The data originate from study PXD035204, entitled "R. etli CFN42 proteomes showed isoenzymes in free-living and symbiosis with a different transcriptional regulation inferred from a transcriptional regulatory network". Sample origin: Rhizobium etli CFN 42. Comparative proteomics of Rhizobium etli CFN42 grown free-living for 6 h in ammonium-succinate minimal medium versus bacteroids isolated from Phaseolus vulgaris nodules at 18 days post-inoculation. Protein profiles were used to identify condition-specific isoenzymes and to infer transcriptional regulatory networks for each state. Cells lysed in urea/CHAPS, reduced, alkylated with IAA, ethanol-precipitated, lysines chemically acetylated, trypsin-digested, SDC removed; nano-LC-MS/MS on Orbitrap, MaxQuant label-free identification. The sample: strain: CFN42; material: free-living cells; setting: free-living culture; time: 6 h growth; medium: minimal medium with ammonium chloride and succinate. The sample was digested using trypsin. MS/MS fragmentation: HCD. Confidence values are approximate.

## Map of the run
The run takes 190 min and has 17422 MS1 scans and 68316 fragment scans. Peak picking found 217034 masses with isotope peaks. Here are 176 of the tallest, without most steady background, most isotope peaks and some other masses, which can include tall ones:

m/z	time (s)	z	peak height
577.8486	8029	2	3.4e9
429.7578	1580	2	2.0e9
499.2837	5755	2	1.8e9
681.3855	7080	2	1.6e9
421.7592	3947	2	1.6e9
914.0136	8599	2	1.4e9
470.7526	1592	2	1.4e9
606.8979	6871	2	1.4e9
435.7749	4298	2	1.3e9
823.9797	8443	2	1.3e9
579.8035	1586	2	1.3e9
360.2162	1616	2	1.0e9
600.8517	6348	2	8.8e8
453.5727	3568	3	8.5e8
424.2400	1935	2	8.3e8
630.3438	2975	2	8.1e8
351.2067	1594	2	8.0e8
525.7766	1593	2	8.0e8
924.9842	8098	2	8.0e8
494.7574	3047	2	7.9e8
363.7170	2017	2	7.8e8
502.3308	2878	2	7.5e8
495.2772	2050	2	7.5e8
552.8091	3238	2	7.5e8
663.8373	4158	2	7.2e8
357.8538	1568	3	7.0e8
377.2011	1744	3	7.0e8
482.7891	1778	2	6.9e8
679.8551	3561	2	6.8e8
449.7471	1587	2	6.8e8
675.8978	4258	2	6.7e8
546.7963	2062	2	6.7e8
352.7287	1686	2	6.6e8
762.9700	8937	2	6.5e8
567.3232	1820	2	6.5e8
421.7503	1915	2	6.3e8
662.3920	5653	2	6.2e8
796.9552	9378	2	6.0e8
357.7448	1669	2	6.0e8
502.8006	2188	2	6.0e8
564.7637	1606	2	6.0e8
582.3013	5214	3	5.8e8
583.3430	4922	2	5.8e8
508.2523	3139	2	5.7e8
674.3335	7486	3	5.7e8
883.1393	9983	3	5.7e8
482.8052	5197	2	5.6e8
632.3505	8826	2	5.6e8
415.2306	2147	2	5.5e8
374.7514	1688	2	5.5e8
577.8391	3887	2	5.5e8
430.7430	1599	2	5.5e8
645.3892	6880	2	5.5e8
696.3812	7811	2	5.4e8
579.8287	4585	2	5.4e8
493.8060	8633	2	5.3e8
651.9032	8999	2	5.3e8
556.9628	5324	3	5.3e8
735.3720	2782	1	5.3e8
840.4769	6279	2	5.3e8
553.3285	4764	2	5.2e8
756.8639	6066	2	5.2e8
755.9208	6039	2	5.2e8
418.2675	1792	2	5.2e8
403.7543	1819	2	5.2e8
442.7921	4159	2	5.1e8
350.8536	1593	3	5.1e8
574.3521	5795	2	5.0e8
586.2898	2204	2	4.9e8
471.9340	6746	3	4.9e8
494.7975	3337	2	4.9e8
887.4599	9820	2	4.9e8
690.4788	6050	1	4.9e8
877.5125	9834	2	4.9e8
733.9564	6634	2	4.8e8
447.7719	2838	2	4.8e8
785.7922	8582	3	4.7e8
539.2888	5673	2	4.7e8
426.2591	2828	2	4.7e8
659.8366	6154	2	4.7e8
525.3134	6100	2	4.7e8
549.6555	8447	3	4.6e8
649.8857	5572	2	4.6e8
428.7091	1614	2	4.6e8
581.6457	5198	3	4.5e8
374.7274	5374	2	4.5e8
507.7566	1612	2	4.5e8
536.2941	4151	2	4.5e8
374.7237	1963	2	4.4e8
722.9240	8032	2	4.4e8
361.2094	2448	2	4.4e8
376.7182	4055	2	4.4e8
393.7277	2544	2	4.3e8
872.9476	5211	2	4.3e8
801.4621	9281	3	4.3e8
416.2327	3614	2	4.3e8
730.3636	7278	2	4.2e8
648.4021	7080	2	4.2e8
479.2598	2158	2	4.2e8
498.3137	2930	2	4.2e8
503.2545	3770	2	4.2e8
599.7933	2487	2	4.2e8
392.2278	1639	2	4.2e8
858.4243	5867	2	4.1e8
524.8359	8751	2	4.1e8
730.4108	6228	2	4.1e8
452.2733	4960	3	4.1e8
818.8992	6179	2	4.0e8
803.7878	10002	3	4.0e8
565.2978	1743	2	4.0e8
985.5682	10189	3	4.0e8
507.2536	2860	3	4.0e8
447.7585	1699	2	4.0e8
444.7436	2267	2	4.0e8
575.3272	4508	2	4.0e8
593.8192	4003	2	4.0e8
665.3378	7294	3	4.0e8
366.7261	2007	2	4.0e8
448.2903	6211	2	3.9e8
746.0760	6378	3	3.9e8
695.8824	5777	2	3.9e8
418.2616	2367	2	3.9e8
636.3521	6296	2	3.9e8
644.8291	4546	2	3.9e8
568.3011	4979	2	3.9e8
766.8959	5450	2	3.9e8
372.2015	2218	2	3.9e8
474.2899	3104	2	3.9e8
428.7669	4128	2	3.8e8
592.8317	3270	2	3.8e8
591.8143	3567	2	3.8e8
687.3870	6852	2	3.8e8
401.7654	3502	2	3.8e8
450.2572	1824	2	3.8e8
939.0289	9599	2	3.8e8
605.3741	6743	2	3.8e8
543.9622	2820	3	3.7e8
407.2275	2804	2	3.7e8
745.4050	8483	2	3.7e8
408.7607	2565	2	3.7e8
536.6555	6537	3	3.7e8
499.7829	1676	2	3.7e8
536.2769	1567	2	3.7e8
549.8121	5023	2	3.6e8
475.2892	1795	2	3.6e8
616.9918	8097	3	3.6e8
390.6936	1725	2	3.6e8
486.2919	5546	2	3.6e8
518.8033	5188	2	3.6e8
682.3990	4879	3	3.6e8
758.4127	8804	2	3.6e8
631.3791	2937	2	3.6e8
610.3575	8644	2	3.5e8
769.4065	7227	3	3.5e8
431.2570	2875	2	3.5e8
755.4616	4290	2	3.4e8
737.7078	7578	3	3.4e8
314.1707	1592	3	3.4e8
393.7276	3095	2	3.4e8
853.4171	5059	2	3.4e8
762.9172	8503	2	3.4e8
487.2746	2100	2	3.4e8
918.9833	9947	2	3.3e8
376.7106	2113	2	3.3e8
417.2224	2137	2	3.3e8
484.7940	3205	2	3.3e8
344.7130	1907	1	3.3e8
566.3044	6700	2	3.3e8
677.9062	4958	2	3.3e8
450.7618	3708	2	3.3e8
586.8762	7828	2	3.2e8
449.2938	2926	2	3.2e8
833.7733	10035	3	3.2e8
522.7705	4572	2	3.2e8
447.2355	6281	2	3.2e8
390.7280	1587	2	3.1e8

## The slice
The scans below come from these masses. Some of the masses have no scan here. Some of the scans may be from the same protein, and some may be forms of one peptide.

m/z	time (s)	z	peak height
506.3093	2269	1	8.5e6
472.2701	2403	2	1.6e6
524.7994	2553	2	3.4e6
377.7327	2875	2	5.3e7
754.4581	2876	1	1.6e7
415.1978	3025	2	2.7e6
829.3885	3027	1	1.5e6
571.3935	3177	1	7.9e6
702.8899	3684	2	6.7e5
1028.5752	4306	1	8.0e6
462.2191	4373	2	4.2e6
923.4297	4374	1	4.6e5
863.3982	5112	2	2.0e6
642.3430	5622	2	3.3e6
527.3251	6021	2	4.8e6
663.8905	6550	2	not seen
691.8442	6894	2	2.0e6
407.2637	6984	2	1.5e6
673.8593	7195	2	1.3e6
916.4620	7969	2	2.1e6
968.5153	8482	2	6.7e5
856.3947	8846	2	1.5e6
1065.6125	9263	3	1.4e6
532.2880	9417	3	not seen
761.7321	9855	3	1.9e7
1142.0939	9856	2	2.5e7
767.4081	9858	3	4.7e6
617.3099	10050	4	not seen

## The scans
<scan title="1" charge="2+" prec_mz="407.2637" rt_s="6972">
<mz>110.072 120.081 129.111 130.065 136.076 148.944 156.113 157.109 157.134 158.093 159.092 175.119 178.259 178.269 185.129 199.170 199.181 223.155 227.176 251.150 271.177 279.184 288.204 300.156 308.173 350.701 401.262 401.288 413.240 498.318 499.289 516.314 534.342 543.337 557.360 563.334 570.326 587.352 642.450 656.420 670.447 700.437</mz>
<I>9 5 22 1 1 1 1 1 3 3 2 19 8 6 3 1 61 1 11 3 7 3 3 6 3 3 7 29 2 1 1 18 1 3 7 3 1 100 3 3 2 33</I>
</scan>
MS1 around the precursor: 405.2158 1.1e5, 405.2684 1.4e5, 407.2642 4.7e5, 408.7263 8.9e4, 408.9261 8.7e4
Peak identities: y_1-H2O at 157.109, int LA-CO at 157.134, y_1-NH3 at 158.093, y_1 at 175.119, int LA at 185.129, a_2 at 199.181, b_2 at 227.176, y_2-NH3 at 271.177, y_2 at 288.204, int LAD at 300.156, y_3 at 401.288, b_4 at 413.240, y_4-NH3 at 499.289, y_4 at 516.314, y_5-NH3 at 570.326, y_5 at 587.352, y_6 at 700.437
Peptide candidates:
* LLADILR (0.90)
* LLADLIR (0.05)
The I/L forms fit the peaks equally well.

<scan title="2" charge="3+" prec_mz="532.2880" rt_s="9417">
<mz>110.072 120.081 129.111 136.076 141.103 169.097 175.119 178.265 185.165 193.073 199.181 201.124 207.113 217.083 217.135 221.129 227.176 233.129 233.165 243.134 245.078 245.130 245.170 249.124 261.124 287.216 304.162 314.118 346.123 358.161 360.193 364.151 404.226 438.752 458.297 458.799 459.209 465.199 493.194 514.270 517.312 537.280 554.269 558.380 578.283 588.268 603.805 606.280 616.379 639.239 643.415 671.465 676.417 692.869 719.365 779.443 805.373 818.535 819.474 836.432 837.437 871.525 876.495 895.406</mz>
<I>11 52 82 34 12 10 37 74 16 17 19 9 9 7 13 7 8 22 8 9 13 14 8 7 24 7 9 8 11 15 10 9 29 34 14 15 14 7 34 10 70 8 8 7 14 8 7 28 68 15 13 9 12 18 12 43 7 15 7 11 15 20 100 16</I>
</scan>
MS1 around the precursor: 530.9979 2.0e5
Peak identities: Imm-F at 120.081, Imm-Y at 136.076, y_1 at 175.119, int II-CO at 199.181, int TD at 217.083, a_2 at 221.129, int II at 227.176, int PY-CO at 233.129, int EI at 243.134, int DE at 245.078, b_2 at 249.124, int PY at 261.124, int TDE at 346.123, int DEI at 358.161, int PYV at 360.193, b_3 at 364.151, y_3 at 404.226, y_7^2+ at 438.752, int TDEI at 459.209, a_4 at 465.199, b_4 at 493.194, y_4 at 517.312, a_5 at 578.283, b_5-H2O at 588.268, b_5 at 606.280, y_5 at 616.379, b_6 at 719.365, y_6 at 779.443, y_7 at 876.495
Peptide candidates:
* FTDEIIPYVIQTR (0.99)

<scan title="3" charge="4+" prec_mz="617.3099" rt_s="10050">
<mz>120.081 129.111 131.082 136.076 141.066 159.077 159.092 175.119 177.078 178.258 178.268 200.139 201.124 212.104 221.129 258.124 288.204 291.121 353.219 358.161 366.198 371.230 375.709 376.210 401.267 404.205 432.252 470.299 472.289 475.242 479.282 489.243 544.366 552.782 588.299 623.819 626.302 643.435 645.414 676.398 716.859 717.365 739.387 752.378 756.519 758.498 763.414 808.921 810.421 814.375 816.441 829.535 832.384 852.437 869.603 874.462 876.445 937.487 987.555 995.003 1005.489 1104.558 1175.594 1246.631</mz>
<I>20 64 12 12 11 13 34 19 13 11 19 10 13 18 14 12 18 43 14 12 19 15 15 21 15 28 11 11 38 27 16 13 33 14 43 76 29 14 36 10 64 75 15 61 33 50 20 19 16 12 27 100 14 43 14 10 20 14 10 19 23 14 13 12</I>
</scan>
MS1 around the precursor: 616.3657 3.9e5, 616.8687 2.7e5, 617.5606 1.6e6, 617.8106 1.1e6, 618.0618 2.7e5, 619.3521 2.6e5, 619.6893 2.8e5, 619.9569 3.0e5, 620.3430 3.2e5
Peak identities: Imm-F at 120.081, a_2 at 131.082, b_2-H2O at 141.066, b_2 at 159.077, Imm-W at 159.092, y_1 at 175.119, int LS at 201.124, b_3-H2O at 212.104, int AW at 258.124, int GLSI at 371.230, y_4 at 489.243, y_9^2+ at 552.782, y_10^2+ at 588.299, y_11^2+ at 623.819, y_5 at 626.302, y_12^2+ at 716.859, y_12^2+ isotope at 717.365, y_6 at 739.387, y_13^2+ at 752.378, y_14^2+ at 808.921, b_9-H2O at 832.384, y_15^2+ at 852.437, y_7 at 876.445, y_17^2+ at 937.487, y_18^2+ at 995.003, y_8 at 1005.489, y_9 at 1104.558, y_10 at 1175.594, y_11 at 1246.631
Peptide candidates:
* GTATFDGLSIAWAAVEHLHEANR (0.99)

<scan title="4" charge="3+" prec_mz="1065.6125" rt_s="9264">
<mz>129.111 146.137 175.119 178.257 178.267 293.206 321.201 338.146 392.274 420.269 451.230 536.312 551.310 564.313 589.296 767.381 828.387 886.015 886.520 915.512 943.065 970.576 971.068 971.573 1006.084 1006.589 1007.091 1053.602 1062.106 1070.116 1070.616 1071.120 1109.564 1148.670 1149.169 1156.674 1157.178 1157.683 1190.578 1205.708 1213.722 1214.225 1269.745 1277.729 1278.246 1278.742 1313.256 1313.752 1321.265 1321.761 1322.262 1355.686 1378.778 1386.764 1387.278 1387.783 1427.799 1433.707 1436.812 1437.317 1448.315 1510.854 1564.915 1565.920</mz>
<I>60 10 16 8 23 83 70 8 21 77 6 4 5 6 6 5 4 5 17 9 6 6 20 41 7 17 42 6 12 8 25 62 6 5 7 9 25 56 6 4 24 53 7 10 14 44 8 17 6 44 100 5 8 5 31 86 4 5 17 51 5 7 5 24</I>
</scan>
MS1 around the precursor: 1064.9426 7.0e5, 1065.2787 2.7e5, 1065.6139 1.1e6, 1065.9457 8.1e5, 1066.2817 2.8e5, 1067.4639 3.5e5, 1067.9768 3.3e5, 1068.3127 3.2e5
Peak identities: none made
Peptide candidates: no reliable match

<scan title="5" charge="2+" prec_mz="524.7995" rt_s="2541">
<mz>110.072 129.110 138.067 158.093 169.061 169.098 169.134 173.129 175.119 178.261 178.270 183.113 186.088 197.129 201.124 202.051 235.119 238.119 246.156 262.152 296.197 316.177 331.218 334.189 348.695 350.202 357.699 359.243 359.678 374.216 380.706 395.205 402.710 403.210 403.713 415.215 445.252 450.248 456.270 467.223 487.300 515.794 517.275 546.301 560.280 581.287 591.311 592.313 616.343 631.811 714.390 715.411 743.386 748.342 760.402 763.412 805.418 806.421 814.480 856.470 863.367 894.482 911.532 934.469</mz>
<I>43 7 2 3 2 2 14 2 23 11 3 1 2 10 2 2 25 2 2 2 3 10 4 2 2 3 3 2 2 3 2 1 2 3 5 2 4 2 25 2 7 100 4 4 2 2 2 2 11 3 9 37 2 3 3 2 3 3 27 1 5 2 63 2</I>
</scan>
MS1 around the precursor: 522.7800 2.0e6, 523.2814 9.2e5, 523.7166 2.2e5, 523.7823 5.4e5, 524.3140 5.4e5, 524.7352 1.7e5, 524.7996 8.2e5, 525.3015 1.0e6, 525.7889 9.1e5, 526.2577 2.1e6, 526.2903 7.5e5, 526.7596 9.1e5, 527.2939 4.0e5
Peak identities: Imm-H at 110.072, y_1-NH3 at 158.093, int PV-CO at 169.134, y_1 at 175.119, int PV at 197.129, b_2 at 235.119, int PVV at 296.197, b_3-H2O at 316.177, b_3 at 334.189, y_3 at 359.243, y_8^2+ at 456.270, y_4 at 487.300, p-H2O^2+ at 515.794, y_5 at 616.343, y_6 at 715.411, b_7-H2O at 743.386, y_7 at 814.480, b_8-H2O at 856.470, y_8 at 911.532
Peptide candidates:
* HPVVEQALR (0.99)

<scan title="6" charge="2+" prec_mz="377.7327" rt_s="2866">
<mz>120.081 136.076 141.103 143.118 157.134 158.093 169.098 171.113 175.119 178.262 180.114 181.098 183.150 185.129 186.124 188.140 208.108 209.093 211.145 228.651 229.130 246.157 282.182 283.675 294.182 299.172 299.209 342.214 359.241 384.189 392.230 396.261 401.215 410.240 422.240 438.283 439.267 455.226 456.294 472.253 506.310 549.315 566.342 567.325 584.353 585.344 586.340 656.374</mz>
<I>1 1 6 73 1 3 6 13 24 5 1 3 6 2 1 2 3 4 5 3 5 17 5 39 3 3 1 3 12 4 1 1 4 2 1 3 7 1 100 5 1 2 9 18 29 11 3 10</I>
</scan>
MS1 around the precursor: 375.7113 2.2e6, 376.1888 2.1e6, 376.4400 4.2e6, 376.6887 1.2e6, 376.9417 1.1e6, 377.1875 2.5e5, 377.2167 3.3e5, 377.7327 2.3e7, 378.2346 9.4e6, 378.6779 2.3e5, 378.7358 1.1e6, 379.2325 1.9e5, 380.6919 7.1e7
Peak identities: a_2 at 143.118, int LA-CO at 157.134, y_1-NH3 at 158.093, b_2 at 171.113, y_1 at 175.119, int PL-CO at 183.150, int LA at 185.129, int PL at 211.145, y_4^2+ at 228.651, y_2-NH3 at 229.130, y_2 at 246.157, int PLA at 282.182, b_3 at 299.172, y_3-NH3 at 342.214, y_3 at 359.241, int QPLA at 410.240, y_4-H2O at 438.283, y_4-NH3 at 439.267, y_4 at 456.294, y_5-NH3 at 567.325, y_5 at 584.353
Peptide candidates:
* GIQPLAR (0.90)

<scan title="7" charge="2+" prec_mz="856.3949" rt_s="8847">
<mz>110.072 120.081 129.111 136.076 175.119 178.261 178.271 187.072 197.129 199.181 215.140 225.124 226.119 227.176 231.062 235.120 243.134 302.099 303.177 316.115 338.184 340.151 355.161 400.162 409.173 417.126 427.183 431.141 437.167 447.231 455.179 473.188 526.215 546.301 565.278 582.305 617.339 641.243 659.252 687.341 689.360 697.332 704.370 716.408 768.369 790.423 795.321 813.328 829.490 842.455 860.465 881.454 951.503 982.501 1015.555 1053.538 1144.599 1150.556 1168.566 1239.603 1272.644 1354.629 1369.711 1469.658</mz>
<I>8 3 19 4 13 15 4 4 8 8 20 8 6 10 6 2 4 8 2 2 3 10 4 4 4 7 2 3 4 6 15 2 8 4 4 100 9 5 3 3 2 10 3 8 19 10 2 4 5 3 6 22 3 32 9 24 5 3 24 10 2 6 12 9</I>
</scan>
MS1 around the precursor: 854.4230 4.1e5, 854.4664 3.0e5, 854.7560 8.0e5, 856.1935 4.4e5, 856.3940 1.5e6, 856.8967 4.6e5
Peak identities: Imm-F at 120.081, Imm-Y at 136.076, y_1 at 175.119, int DA at 187.072, a_2 at 215.140, b_2-H2O at 225.124, int DD at 231.062, b_2 at 243.134, int DDA at 302.099, y_2 at 338.184, b_3-H2O at 340.151, int DDAD at 417.126, b_4-H2O at 455.179, b_4 at 473.188, b_5-H2O at 526.215, y_4-NH3 at 565.278, y_4 at 582.305, b_6-H2O at 641.243, b_6 at 659.252, y_5 at 697.332, y_6 at 768.369, b_8-H2O at 813.328, y_7 at 881.454, y_8 at 982.501, y_9 at 1053.538, y_10-H2O at 1150.556, y_10 at 1168.566, y_11 at 1239.603, y_12 at 1354.629, y_13 at 1469.658
Peptide candidates:
* ELDDADATLADPFYR (0.99)

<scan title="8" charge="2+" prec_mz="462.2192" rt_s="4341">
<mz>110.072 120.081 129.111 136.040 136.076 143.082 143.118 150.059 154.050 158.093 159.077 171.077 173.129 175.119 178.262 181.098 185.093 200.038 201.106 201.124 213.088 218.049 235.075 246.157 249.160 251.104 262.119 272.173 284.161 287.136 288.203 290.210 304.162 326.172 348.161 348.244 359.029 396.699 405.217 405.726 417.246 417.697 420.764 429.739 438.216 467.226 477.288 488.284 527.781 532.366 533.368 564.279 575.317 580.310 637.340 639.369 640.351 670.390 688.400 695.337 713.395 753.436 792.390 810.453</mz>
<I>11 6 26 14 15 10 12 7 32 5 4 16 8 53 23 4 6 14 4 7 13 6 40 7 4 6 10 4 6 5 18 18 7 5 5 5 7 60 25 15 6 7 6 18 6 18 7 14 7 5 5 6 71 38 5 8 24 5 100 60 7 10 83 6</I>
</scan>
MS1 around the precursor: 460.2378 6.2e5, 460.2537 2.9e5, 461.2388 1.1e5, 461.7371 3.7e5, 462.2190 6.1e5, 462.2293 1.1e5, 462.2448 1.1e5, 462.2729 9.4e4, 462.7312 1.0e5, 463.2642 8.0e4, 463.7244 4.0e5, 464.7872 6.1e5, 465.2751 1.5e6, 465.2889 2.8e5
Peak identities: Imm-Y at 136.076, y_1-NH3 at 158.093, y_1 at 175.119, a_2 at 201.106, y_2-NH3 at 287.136, y_2 at 304.162, int PDL at 326.172, y_6^2+ at 396.699, y_3 at 467.226, y_4 at 580.310, y_5 at 695.337, y_6 at 792.390
Peptide candidates:
* MPDLYER (0.99)

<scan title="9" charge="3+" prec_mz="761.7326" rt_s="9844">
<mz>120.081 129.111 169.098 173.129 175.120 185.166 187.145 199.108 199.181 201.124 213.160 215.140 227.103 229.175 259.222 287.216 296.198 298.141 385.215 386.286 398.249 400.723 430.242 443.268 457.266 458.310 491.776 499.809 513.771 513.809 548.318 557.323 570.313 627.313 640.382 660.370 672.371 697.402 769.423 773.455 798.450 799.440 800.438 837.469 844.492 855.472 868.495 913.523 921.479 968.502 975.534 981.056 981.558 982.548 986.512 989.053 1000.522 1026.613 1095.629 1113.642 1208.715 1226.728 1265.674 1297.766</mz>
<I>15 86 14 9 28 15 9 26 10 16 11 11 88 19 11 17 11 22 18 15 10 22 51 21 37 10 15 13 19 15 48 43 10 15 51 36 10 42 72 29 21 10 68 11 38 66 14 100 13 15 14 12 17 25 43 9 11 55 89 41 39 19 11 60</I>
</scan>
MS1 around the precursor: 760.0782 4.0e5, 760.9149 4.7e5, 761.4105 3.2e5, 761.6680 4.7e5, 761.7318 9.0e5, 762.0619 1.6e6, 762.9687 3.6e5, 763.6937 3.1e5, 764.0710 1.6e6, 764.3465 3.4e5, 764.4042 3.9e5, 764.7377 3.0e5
Peak identities: y_1 at 175.120, a_2 at 185.166, b_2 at 213.160, y_4 at 430.242, y_6 at 640.382, y_7 at 697.402, y_8 at 798.450, y_9-H2O at 837.469, y_9 at 855.472, y_10-H2O at 968.502, y_10 at 986.512, b_10 at 1000.522, y_13-H2O at 1265.674
Peptide candidates:
* IVSWATAGVDPSIMGTGPIPASR (0.90)

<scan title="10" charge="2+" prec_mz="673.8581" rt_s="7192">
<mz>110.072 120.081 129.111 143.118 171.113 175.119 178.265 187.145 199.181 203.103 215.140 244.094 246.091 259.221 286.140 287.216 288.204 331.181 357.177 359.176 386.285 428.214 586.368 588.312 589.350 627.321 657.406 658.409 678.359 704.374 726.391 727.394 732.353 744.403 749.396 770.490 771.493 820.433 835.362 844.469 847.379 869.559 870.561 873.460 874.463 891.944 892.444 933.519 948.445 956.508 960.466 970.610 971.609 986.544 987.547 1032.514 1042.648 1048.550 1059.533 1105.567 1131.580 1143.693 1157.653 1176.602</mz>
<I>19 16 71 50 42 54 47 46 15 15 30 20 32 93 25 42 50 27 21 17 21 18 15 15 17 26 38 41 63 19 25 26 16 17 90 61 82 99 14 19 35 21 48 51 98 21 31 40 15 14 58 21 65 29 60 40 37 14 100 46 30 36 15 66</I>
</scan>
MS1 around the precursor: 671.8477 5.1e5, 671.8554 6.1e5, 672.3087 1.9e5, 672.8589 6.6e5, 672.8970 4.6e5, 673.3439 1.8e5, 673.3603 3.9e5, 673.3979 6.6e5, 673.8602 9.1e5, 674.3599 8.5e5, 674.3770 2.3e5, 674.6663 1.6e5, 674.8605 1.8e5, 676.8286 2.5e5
Peak identities: Imm-F at 120.081, a_2 at 143.118, b_2 at 171.113, y_1 at 175.119, int AGD at 244.094, int GDL at 286.140, y_2 at 288.204, int AGDL at 357.177, y_6 at 678.359, y_7 at 749.396, y_8 at 820.433, y_9 at 933.519, y_10 at 1048.550, y_11 at 1105.567, y_12 at 1176.602
Peptide candidates:
* AVAGDLAAGGEFLR (0.99)
Probable second peptide in the scan: GMGLIFVSHDLR/2 at m/z 672.86, with b_3 at 246.091, b_4 at 359.176, y_5 at 627.321, y_6 at 726.391, y_7 at 873.460, y_8 at 986.544

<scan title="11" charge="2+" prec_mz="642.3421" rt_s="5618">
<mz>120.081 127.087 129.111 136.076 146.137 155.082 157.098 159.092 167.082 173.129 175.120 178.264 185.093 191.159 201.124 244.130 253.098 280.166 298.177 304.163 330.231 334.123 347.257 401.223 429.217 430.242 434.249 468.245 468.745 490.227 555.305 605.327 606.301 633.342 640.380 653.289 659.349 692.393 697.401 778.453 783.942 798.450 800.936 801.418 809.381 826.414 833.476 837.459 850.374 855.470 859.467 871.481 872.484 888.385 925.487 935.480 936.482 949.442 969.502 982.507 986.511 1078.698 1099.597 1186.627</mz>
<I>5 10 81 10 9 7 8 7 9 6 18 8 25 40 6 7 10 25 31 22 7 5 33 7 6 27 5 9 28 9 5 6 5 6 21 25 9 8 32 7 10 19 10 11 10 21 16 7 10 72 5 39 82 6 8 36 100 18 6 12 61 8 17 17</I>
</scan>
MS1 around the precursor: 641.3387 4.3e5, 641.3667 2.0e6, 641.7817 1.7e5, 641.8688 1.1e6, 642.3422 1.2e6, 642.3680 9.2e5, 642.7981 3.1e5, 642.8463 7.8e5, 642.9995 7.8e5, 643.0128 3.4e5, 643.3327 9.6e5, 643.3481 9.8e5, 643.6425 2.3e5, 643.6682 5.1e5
Compared with scan 9, this peptide measures about 999.51 Da lighter. Recurring here: scan 9's y_1, y_4, y_6, y_7, y_8, y_9 and y_10.
Peak identities: a_2 at 157.098, b_2-H2O at 167.082, y_1 at 175.120, b_2 at 185.093, b_3-H2O at 280.166, b_3 at 298.177, a_4 at 401.223, b_4 at 429.217, y_4 at 430.242, p-H2O^2+ at 633.342, y_6 at 640.380, y_7 at 697.401, y_8 at 798.450, y_9-H2O at 837.459, y_9 at 855.470, y_10 at 986.511, y_11 at 1099.597, y_12 at 1186.627
Peptide candidates:
* PSIMGTGPIPASR (0.99)

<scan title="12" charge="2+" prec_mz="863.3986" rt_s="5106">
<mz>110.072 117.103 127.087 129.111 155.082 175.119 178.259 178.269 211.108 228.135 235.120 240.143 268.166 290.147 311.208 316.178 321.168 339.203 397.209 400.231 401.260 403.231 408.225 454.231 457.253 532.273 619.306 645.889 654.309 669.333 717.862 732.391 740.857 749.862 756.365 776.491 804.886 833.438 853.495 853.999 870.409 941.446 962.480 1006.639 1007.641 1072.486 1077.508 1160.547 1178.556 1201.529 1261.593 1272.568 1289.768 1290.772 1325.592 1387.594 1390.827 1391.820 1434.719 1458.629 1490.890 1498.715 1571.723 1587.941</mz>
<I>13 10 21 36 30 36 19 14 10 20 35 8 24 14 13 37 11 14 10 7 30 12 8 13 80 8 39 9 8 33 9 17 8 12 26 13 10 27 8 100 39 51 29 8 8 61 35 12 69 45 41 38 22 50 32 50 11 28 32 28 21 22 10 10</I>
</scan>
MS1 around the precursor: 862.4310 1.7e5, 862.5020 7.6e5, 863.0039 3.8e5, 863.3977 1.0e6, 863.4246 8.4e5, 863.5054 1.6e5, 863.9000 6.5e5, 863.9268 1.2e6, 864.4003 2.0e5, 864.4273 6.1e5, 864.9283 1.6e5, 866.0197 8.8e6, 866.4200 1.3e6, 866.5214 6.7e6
Peak identities: a_2 at 127.087, b_2 at 155.082, y_1 at 175.119, b_3 at 268.166, a_4 at 311.208, b_4 at 339.203, int PLAD at 397.209, y_4 at 400.231, b_5 at 454.231, y_5 at 457.253, b_7 at 654.309, y_7 at 669.333, y_8 at 756.365, y_9 at 870.409, y_10 at 941.446, y_11 at 1072.486, y_12 at 1201.529, y_13 at 1272.568, y_14 at 1387.594, y_15 at 1458.629, y_16 at 1571.723
Peptide candidates:
* GPLADAEMANSPDGPGAR (0.99)

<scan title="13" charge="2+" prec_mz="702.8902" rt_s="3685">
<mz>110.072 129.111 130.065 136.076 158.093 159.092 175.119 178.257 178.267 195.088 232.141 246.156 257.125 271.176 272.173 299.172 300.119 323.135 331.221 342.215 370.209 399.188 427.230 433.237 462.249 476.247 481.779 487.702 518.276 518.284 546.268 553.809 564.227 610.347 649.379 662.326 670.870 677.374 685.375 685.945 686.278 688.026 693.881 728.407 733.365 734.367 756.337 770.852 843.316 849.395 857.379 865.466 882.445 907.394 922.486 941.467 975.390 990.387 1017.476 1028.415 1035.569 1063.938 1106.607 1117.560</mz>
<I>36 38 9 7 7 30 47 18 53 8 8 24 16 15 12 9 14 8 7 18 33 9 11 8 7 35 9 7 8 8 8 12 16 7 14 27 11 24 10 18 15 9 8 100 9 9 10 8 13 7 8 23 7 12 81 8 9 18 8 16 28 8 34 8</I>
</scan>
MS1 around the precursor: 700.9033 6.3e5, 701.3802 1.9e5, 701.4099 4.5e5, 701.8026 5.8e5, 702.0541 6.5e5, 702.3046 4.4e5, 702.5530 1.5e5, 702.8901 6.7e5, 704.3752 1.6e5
Peak identities: Imm-H at 110.072, a_3 at 158.093, y_1 at 175.119, int GH at 195.088, y_2 at 246.156, a_4 at 271.176, b_4 at 299.172, a_5 at 342.215, b_5 at 370.209, y_9^2+ at 433.237, y_11^2+ at 518.284, y_12^2+ at 553.809, y_13^2+ at 610.347, a_8 at 649.379, b_8 at 677.374, p-H2O^2+ at 693.881, y_8 at 728.407, y_9 at 865.466, y_10 at 922.486, y_11 at 1035.569, y_12 at 1106.607
Peptide candidates:
* GGAIAIGHPIGASGAR (0.99)

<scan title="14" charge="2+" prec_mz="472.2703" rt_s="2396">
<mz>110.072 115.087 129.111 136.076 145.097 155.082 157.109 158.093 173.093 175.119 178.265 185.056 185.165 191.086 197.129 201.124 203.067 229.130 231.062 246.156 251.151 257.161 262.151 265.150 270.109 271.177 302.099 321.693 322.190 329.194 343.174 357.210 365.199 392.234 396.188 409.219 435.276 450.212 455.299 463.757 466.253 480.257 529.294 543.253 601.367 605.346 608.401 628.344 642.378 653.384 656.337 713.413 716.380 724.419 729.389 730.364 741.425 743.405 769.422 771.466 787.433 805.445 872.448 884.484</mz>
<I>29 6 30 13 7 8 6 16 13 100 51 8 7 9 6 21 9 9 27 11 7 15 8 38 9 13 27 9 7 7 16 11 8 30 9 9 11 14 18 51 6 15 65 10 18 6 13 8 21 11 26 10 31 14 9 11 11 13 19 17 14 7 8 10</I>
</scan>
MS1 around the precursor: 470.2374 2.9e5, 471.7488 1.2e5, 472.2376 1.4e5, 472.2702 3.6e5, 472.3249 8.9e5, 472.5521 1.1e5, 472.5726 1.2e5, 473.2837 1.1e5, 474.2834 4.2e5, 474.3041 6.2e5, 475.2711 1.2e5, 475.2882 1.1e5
Peak identities: y_1-H2O at 157.109, y_1-NH3 at 158.093, y_1 at 175.119, y_2-NH3 at 271.177, b_3 at 343.174, y_4-NH3 at 455.299, p-NH3^2+ at 463.757, b_5 at 543.253, y_5 at 601.367, a_6 at 628.344, b_6 at 656.337, a_7 at 741.425, b_7 at 769.422, y_7 at 787.433
Peptide candidates:
* RADEALLR (0.99)

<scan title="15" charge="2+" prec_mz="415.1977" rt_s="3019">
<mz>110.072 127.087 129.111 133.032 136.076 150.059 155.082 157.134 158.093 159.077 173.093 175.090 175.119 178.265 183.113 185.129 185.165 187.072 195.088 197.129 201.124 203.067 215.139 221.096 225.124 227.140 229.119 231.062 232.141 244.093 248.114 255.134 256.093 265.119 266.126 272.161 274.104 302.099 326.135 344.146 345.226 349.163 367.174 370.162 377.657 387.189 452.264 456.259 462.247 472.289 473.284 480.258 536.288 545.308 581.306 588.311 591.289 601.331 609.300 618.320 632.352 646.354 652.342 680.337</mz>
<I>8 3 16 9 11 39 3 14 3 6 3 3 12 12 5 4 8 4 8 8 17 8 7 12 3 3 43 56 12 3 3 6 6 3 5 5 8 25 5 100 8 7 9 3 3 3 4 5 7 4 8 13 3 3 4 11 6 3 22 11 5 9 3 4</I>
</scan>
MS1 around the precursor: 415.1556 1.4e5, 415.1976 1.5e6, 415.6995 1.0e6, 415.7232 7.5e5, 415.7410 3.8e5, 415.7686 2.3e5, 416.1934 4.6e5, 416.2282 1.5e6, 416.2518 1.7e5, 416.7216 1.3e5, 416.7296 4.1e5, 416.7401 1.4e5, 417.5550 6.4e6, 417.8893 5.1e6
Peak identities: Imm-H at 110.072, y_1 at 150.059, b_2 at 195.088, y_2 at 221.096, b_3-H2O at 248.114, b_3 at 266.126, b_4-H2O at 349.163, b_4 at 367.174, a_5 at 452.264, b_5-H2O at 462.247, b_5 at 480.258, a_6 at 581.306, b_6-H2O at 591.289, b_6 at 609.300, a_7 at 652.342, b_7 at 680.337
Peptide candidates:
* HGATLEAM (0.99)

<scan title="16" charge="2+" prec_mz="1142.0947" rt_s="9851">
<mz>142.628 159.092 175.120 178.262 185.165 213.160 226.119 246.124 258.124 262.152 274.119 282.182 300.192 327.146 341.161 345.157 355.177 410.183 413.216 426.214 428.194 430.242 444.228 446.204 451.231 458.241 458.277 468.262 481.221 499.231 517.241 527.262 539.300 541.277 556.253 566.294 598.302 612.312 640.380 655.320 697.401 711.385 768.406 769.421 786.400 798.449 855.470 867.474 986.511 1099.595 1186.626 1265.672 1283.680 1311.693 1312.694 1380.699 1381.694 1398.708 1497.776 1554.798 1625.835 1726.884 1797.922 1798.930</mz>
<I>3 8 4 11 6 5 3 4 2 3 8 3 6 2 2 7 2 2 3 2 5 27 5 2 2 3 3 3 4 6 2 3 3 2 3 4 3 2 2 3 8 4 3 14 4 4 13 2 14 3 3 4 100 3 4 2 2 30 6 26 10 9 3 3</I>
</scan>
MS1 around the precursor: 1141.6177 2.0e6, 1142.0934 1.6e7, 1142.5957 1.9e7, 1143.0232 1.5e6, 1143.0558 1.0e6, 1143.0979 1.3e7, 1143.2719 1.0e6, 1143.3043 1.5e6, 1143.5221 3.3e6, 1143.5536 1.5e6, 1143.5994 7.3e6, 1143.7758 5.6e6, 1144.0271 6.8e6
Same neutral mass as scan 9, in a different charge state and at about the same time. Shared peaks include scan 9's b_2, y_1, y_4, y_6, y_7, y_8, y_9 and y_10.
Peak identities: Imm-W at 159.092, y_1 at 175.120, a_2 at 185.165, b_2 at 213.160, int SW-CO at 246.124, int WA at 258.124, y_2 at 262.152, int SW at 274.119, b_3-H2O at 282.182, b_3 at 300.192, int SWA-H2O at 327.146, int SWA at 345.157, y_4-NH3 at 413.216, y_4 at 430.242, int VSWA at 444.228, int SWAT at 446.204, b_4-H2O at 468.262, b_5-H2O at 539.300, y_6 at 640.380, y_7 at 697.401, b_7-H2O at 711.385, b_8-H2O at 768.406, y_8 at 798.449, y_9 at 855.470, b_9-H2O at 867.474, y_10 at 986.511, y_11 at 1099.595, y_12 at 1186.626, y_13-H2O at 1265.672, y_13 at 1283.680, y_14-H2O at 1380.699, y_14-NH3 at 1381.694, y_14 at 1398.708, y_15 at 1497.776, y_16 at 1554.798, y_17 at 1625.835, y_18 at 1726.884, y_19 at 1797.922, y_19 isotope at 1798.930
Peptide candidates:
* IVSWATAGVDPSIMGTGPIPASR (0.99)

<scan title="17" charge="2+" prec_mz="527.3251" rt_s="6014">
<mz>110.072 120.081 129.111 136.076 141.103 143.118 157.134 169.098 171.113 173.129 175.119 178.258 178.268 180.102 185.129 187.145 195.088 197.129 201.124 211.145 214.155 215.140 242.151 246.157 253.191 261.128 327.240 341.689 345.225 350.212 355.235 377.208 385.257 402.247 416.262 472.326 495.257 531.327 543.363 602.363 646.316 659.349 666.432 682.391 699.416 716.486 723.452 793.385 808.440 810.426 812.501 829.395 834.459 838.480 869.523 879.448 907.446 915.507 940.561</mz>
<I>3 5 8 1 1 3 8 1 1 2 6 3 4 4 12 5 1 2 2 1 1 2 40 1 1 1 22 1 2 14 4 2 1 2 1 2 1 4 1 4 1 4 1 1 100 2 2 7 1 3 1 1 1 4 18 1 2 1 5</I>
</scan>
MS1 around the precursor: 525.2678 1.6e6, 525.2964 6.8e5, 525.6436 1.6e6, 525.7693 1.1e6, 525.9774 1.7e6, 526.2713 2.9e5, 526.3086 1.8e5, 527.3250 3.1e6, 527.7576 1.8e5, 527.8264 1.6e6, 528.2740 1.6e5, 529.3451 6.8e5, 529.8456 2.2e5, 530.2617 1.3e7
Peak identities: int PA-CO at 141.103, int GL-CO at 143.118, a_2 at 157.134, int PA at 169.098, int GL at 171.113, y_1 at 175.119, b_2 at 185.129, int LP at 211.145, a_3 at 214.155, b_3 at 242.151, y_2 at 246.157, a_4 at 327.240, y_3 at 345.225, y_7^2+ at 350.212, b_4 at 355.235, y_5 at 531.327, y_6 at 602.363, y_7-NH3 at 682.391, y_7 at 699.416, y_8 at 812.501, y_9 at 869.523, y_10 at 940.561
Peptide candidates:
* LAGLPASVVAR (0.99)

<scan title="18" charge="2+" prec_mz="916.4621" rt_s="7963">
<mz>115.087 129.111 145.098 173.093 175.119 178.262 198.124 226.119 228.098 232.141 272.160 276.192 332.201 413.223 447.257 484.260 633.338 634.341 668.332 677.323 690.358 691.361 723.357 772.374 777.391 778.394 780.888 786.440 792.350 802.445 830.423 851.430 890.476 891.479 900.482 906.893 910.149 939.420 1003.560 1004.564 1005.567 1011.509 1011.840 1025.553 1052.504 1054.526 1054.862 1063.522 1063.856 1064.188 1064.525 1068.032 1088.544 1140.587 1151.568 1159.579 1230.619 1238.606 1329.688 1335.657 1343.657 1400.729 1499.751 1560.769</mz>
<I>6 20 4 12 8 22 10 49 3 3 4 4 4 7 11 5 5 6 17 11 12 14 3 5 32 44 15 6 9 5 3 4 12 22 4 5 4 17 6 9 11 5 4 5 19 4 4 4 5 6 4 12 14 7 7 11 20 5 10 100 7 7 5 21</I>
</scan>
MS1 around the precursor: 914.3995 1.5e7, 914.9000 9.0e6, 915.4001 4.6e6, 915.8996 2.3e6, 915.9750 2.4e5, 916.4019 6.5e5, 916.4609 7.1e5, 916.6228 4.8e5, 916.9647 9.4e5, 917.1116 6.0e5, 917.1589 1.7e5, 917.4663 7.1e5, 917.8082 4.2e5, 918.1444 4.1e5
Peak identities: a_2 at 145.098, b_2 at 173.093, y_1 at 175.119, y_2 at 232.141, b_3 at 272.160, y_13^2+ at 668.332, y_7 at 677.323, y_14-H2O^2+ at 723.357, y_15-NH3^2+ at 772.374, y_15^2+ at 780.888, y_8 at 792.350, y_16^2+ at 830.423, y_9 at 939.420, y_10 at 1052.504, y_11 at 1151.568, y_12 at 1238.606, y_13 at 1335.657, y_15 at 1560.769
Peptide candidates:
* TAVPQPSVLFDSASAEGR (0.99)

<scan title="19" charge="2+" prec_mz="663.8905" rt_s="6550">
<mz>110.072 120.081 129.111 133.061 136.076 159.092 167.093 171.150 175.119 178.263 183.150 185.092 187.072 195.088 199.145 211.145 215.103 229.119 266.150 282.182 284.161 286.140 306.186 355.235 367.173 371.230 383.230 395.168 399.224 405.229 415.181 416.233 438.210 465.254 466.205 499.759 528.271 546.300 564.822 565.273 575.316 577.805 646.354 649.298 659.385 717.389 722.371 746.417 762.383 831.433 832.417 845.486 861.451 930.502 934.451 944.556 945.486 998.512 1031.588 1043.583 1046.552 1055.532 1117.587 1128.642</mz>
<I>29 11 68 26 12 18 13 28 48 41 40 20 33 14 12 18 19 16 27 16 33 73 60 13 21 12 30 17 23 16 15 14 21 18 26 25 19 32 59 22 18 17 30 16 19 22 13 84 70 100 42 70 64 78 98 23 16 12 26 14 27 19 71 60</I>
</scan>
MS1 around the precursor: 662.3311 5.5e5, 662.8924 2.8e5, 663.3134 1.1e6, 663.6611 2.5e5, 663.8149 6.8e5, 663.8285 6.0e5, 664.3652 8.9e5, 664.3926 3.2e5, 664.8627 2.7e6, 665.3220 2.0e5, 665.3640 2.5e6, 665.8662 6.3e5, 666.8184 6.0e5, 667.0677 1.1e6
Peak identities: a_2 at 171.150, y_1 at 175.119, b_2 at 199.145, int VPS-H2O at 266.150, int VPS at 284.161, a_4 at 355.235, b_4 at 383.230, y_5 at 546.300, y_11^2+ at 564.822, y_6 at 659.385, y_7 at 746.417, y_8 at 845.486, y_9 at 944.556, y_10 at 1031.588, y_11 at 1128.642
Peptide candidates:
* VVPSVVSISVQGR (0.99)
Probable second peptide in the scan: VDALVNAAAITDR/2 at m/z 664.86, with b_2 at 215.103, b_3 at 286.140, b_4 at 399.224, y_5 at 575.316, y_6 at 646.354, y_7 at 717.389, y_8 at 831.433, y_9 at 930.502, y_10 at 1043.583

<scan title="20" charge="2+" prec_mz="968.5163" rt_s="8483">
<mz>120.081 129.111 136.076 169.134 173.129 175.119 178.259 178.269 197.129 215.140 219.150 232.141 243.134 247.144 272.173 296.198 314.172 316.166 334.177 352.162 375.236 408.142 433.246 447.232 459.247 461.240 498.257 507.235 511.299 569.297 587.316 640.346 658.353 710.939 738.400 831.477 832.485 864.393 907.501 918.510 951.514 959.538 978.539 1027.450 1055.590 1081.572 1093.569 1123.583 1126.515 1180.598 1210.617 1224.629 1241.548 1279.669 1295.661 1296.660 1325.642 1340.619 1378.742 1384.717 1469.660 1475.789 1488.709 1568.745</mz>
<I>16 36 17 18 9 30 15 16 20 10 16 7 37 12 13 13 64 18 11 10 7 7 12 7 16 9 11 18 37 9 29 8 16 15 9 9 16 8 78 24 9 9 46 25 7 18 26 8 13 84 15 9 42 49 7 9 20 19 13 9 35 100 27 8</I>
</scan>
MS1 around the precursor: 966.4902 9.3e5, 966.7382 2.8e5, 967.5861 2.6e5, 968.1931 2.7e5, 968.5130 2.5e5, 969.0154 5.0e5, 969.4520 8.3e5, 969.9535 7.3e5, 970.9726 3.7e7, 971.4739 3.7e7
Peak identities: Imm-F at 120.081, int PV-CO at 169.134, y_1 at 175.119, int PV at 197.129, a_2 at 215.140, b_2 at 243.134, y_2 at 272.173, int PVV at 296.198, b_3 at 314.172, int AFP at 316.166, a_4 at 433.246, b_4 at 461.240, int PVVSD at 498.257, y_5 at 511.299, int PVVSDA at 569.297, y_6 at 640.346, y_15^2+ at 738.400, y_9 at 907.501, y_10 at 978.539, y_11 at 1093.569, y_12 at 1180.598, y_13 at 1279.669, y_14 at 1378.742, y_15 at 1475.789
Peptide candidates:
* IEAFPVVSDAPVAEPAAPR (0.99)

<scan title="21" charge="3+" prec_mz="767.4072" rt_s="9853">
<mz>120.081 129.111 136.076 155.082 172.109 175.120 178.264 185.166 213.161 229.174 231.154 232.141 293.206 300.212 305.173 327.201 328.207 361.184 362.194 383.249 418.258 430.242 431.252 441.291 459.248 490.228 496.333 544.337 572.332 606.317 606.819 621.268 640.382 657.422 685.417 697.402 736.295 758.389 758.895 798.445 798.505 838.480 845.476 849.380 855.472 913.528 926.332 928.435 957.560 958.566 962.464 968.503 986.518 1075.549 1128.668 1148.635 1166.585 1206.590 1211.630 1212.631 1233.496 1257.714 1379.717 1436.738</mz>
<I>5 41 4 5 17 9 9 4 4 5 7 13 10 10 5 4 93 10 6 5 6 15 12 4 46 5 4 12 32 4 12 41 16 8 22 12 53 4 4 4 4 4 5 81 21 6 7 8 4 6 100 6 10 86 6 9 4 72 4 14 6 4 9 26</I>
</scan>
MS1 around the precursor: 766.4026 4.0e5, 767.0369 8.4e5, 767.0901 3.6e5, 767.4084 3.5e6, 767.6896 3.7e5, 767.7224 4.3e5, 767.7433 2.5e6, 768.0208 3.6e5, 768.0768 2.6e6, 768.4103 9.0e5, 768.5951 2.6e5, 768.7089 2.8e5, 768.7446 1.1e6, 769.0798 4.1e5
Peak identities: y_1 at 175.120, a_2 at 185.166, b_2 at 213.161, y_4 at 430.242, y_6 at 640.382, y_7 at 697.402, y_8 at 798.445, y_9 at 855.472, b_12-H2O at 1166.585
Peptide candidates:
* IVSWATAGVDPSIM[Oxidation]GTGPIPASR as its M+1 isotope (0.70)

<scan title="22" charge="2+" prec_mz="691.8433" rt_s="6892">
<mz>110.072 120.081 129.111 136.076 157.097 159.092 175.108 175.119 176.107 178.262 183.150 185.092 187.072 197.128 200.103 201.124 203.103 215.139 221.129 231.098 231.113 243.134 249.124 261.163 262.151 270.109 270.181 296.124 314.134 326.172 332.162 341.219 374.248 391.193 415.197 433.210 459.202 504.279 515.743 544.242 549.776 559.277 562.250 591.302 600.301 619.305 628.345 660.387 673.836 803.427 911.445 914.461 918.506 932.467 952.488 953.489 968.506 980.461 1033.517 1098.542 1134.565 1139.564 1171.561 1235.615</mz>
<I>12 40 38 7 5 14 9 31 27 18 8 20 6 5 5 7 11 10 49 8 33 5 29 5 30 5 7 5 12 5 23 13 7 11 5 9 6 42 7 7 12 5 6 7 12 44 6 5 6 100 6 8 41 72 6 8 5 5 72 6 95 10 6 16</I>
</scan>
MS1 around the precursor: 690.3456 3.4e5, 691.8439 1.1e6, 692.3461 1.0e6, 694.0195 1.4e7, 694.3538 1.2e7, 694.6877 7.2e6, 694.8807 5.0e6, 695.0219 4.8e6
Peak identities: Imm-F at 120.081, int TT-CO at 175.108, y_1 at 175.119, int TT-H2O at 185.092, int AD at 187.072, int TT at 203.103, int EL-CO at 215.139, a_2 at 221.129, int TE at 231.098, b_2-H2O at 231.113, int EL at 243.134, b_2 at 249.124, y_2 at 262.151, b_3-H2O at 332.162, y_3 at 391.193, b_4-H2O at 433.210, y_4 at 504.279, y_10-NH3^2+ at 559.277, b_5-H2O at 562.250, y_5 at 619.305, y_7 at 803.427, y_8-H2O at 914.461, y_8 at 932.467, y_9 at 1033.517, y_10 at 1134.565, y_11 at 1235.615
Peptide candidates:
* FTTTELADLESR (0.99)

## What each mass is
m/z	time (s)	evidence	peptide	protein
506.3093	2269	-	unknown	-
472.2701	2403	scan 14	RADEALLR	glnE
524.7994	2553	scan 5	HPVVEQALR	mutS
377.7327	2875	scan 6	GIQPLAR	phbAch
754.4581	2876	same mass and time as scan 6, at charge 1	GIQPLAR	phbAch
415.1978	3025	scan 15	HGATLEAM	phbAch
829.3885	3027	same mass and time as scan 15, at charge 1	HGATLEAM	phbAch
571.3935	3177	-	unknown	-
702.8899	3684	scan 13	GGAIAIGHPIGASGAR	phbAch
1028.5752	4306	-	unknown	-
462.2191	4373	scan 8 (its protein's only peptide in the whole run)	MPDLYER	Hypothetical conserved protein (Q2KA04) (rests on one peptide)
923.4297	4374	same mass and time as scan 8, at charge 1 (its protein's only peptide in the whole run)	MPDLYER	Hypothetical conserved protein (Q2KA04) (rests on one peptide)
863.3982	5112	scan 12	GPLADAEMANSPDGPGAR	Serine protease DO-like protein (Q8KKV0)
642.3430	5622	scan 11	PSIMGTGPIPASR	phbAch
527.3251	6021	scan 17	LAGLPASVVAR	mutS
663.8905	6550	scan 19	VVPSVVSISVQGR	Serine protease DO-like protein (Q8KKV0)
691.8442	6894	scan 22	FTTTELADLESR	mutS
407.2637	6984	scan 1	LLADILR	mutS
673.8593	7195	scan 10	AVAGDLAAGGEFLR	glnE
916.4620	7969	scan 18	TAVPQPSVLFDSASAEGR	mutS
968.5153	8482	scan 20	IEAFPVVSDAPVAEPAAPR	Serine protease DO-like protein (Q8KKV0)
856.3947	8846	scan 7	ELDDADATLADPFYR	Serine protease DO-like protein (Q8KKV0)
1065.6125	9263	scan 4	unknown	-
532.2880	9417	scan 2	FTDEIIPYVIQTR	phbAch
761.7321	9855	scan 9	IVSWATAGVDPSIMGTGPIPASR	phbAch
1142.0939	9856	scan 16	IVSWATAGVDPSIMGTGPIPASR	phbAch
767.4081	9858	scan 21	IVSWATAGVDPSIM[Oxidation]GTGPIPASR as its M+1 isotope (uncertain)	phbAch, if the peptide is right
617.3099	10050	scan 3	GTATFDGLSIAWAAVEHLHEANR	mutS

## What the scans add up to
- Scans 1, 3, 5, 17, 18 and 22: 6 peptides of DNA mismatch repair protein MutS (mutS, Q2KD76). These scans cover residues 190-196, 224-241, 540-551, 624-632, 746-768 and 826-836 of its 908 residues.
- Scans 2, 6, 9, 11, 13, 15 and 16: 6 peptides of Beta-ketothiolase (phbAch, Q2K324). These scans cover residues 196-208, 222-229, 269-298 and 342-357 of its 393 residues. Scan 21 may belong here too.
- Scans 7, 12, 19 and 20: 4 peptides of Serine protease DO-like protein (RHE_PD00021, Q8KKV0). These scans cover residues 37-64, 343-361 and 368-385 of its 451 residues.
- Scans 10 and 14: 2 peptides of Bifunctional glutamine synthetase adenylyltransferase/adenylyl-removing enzyme (glnE, Q2KAN5). These scans cover residues 292-305 and 546-553 of its 985 residues.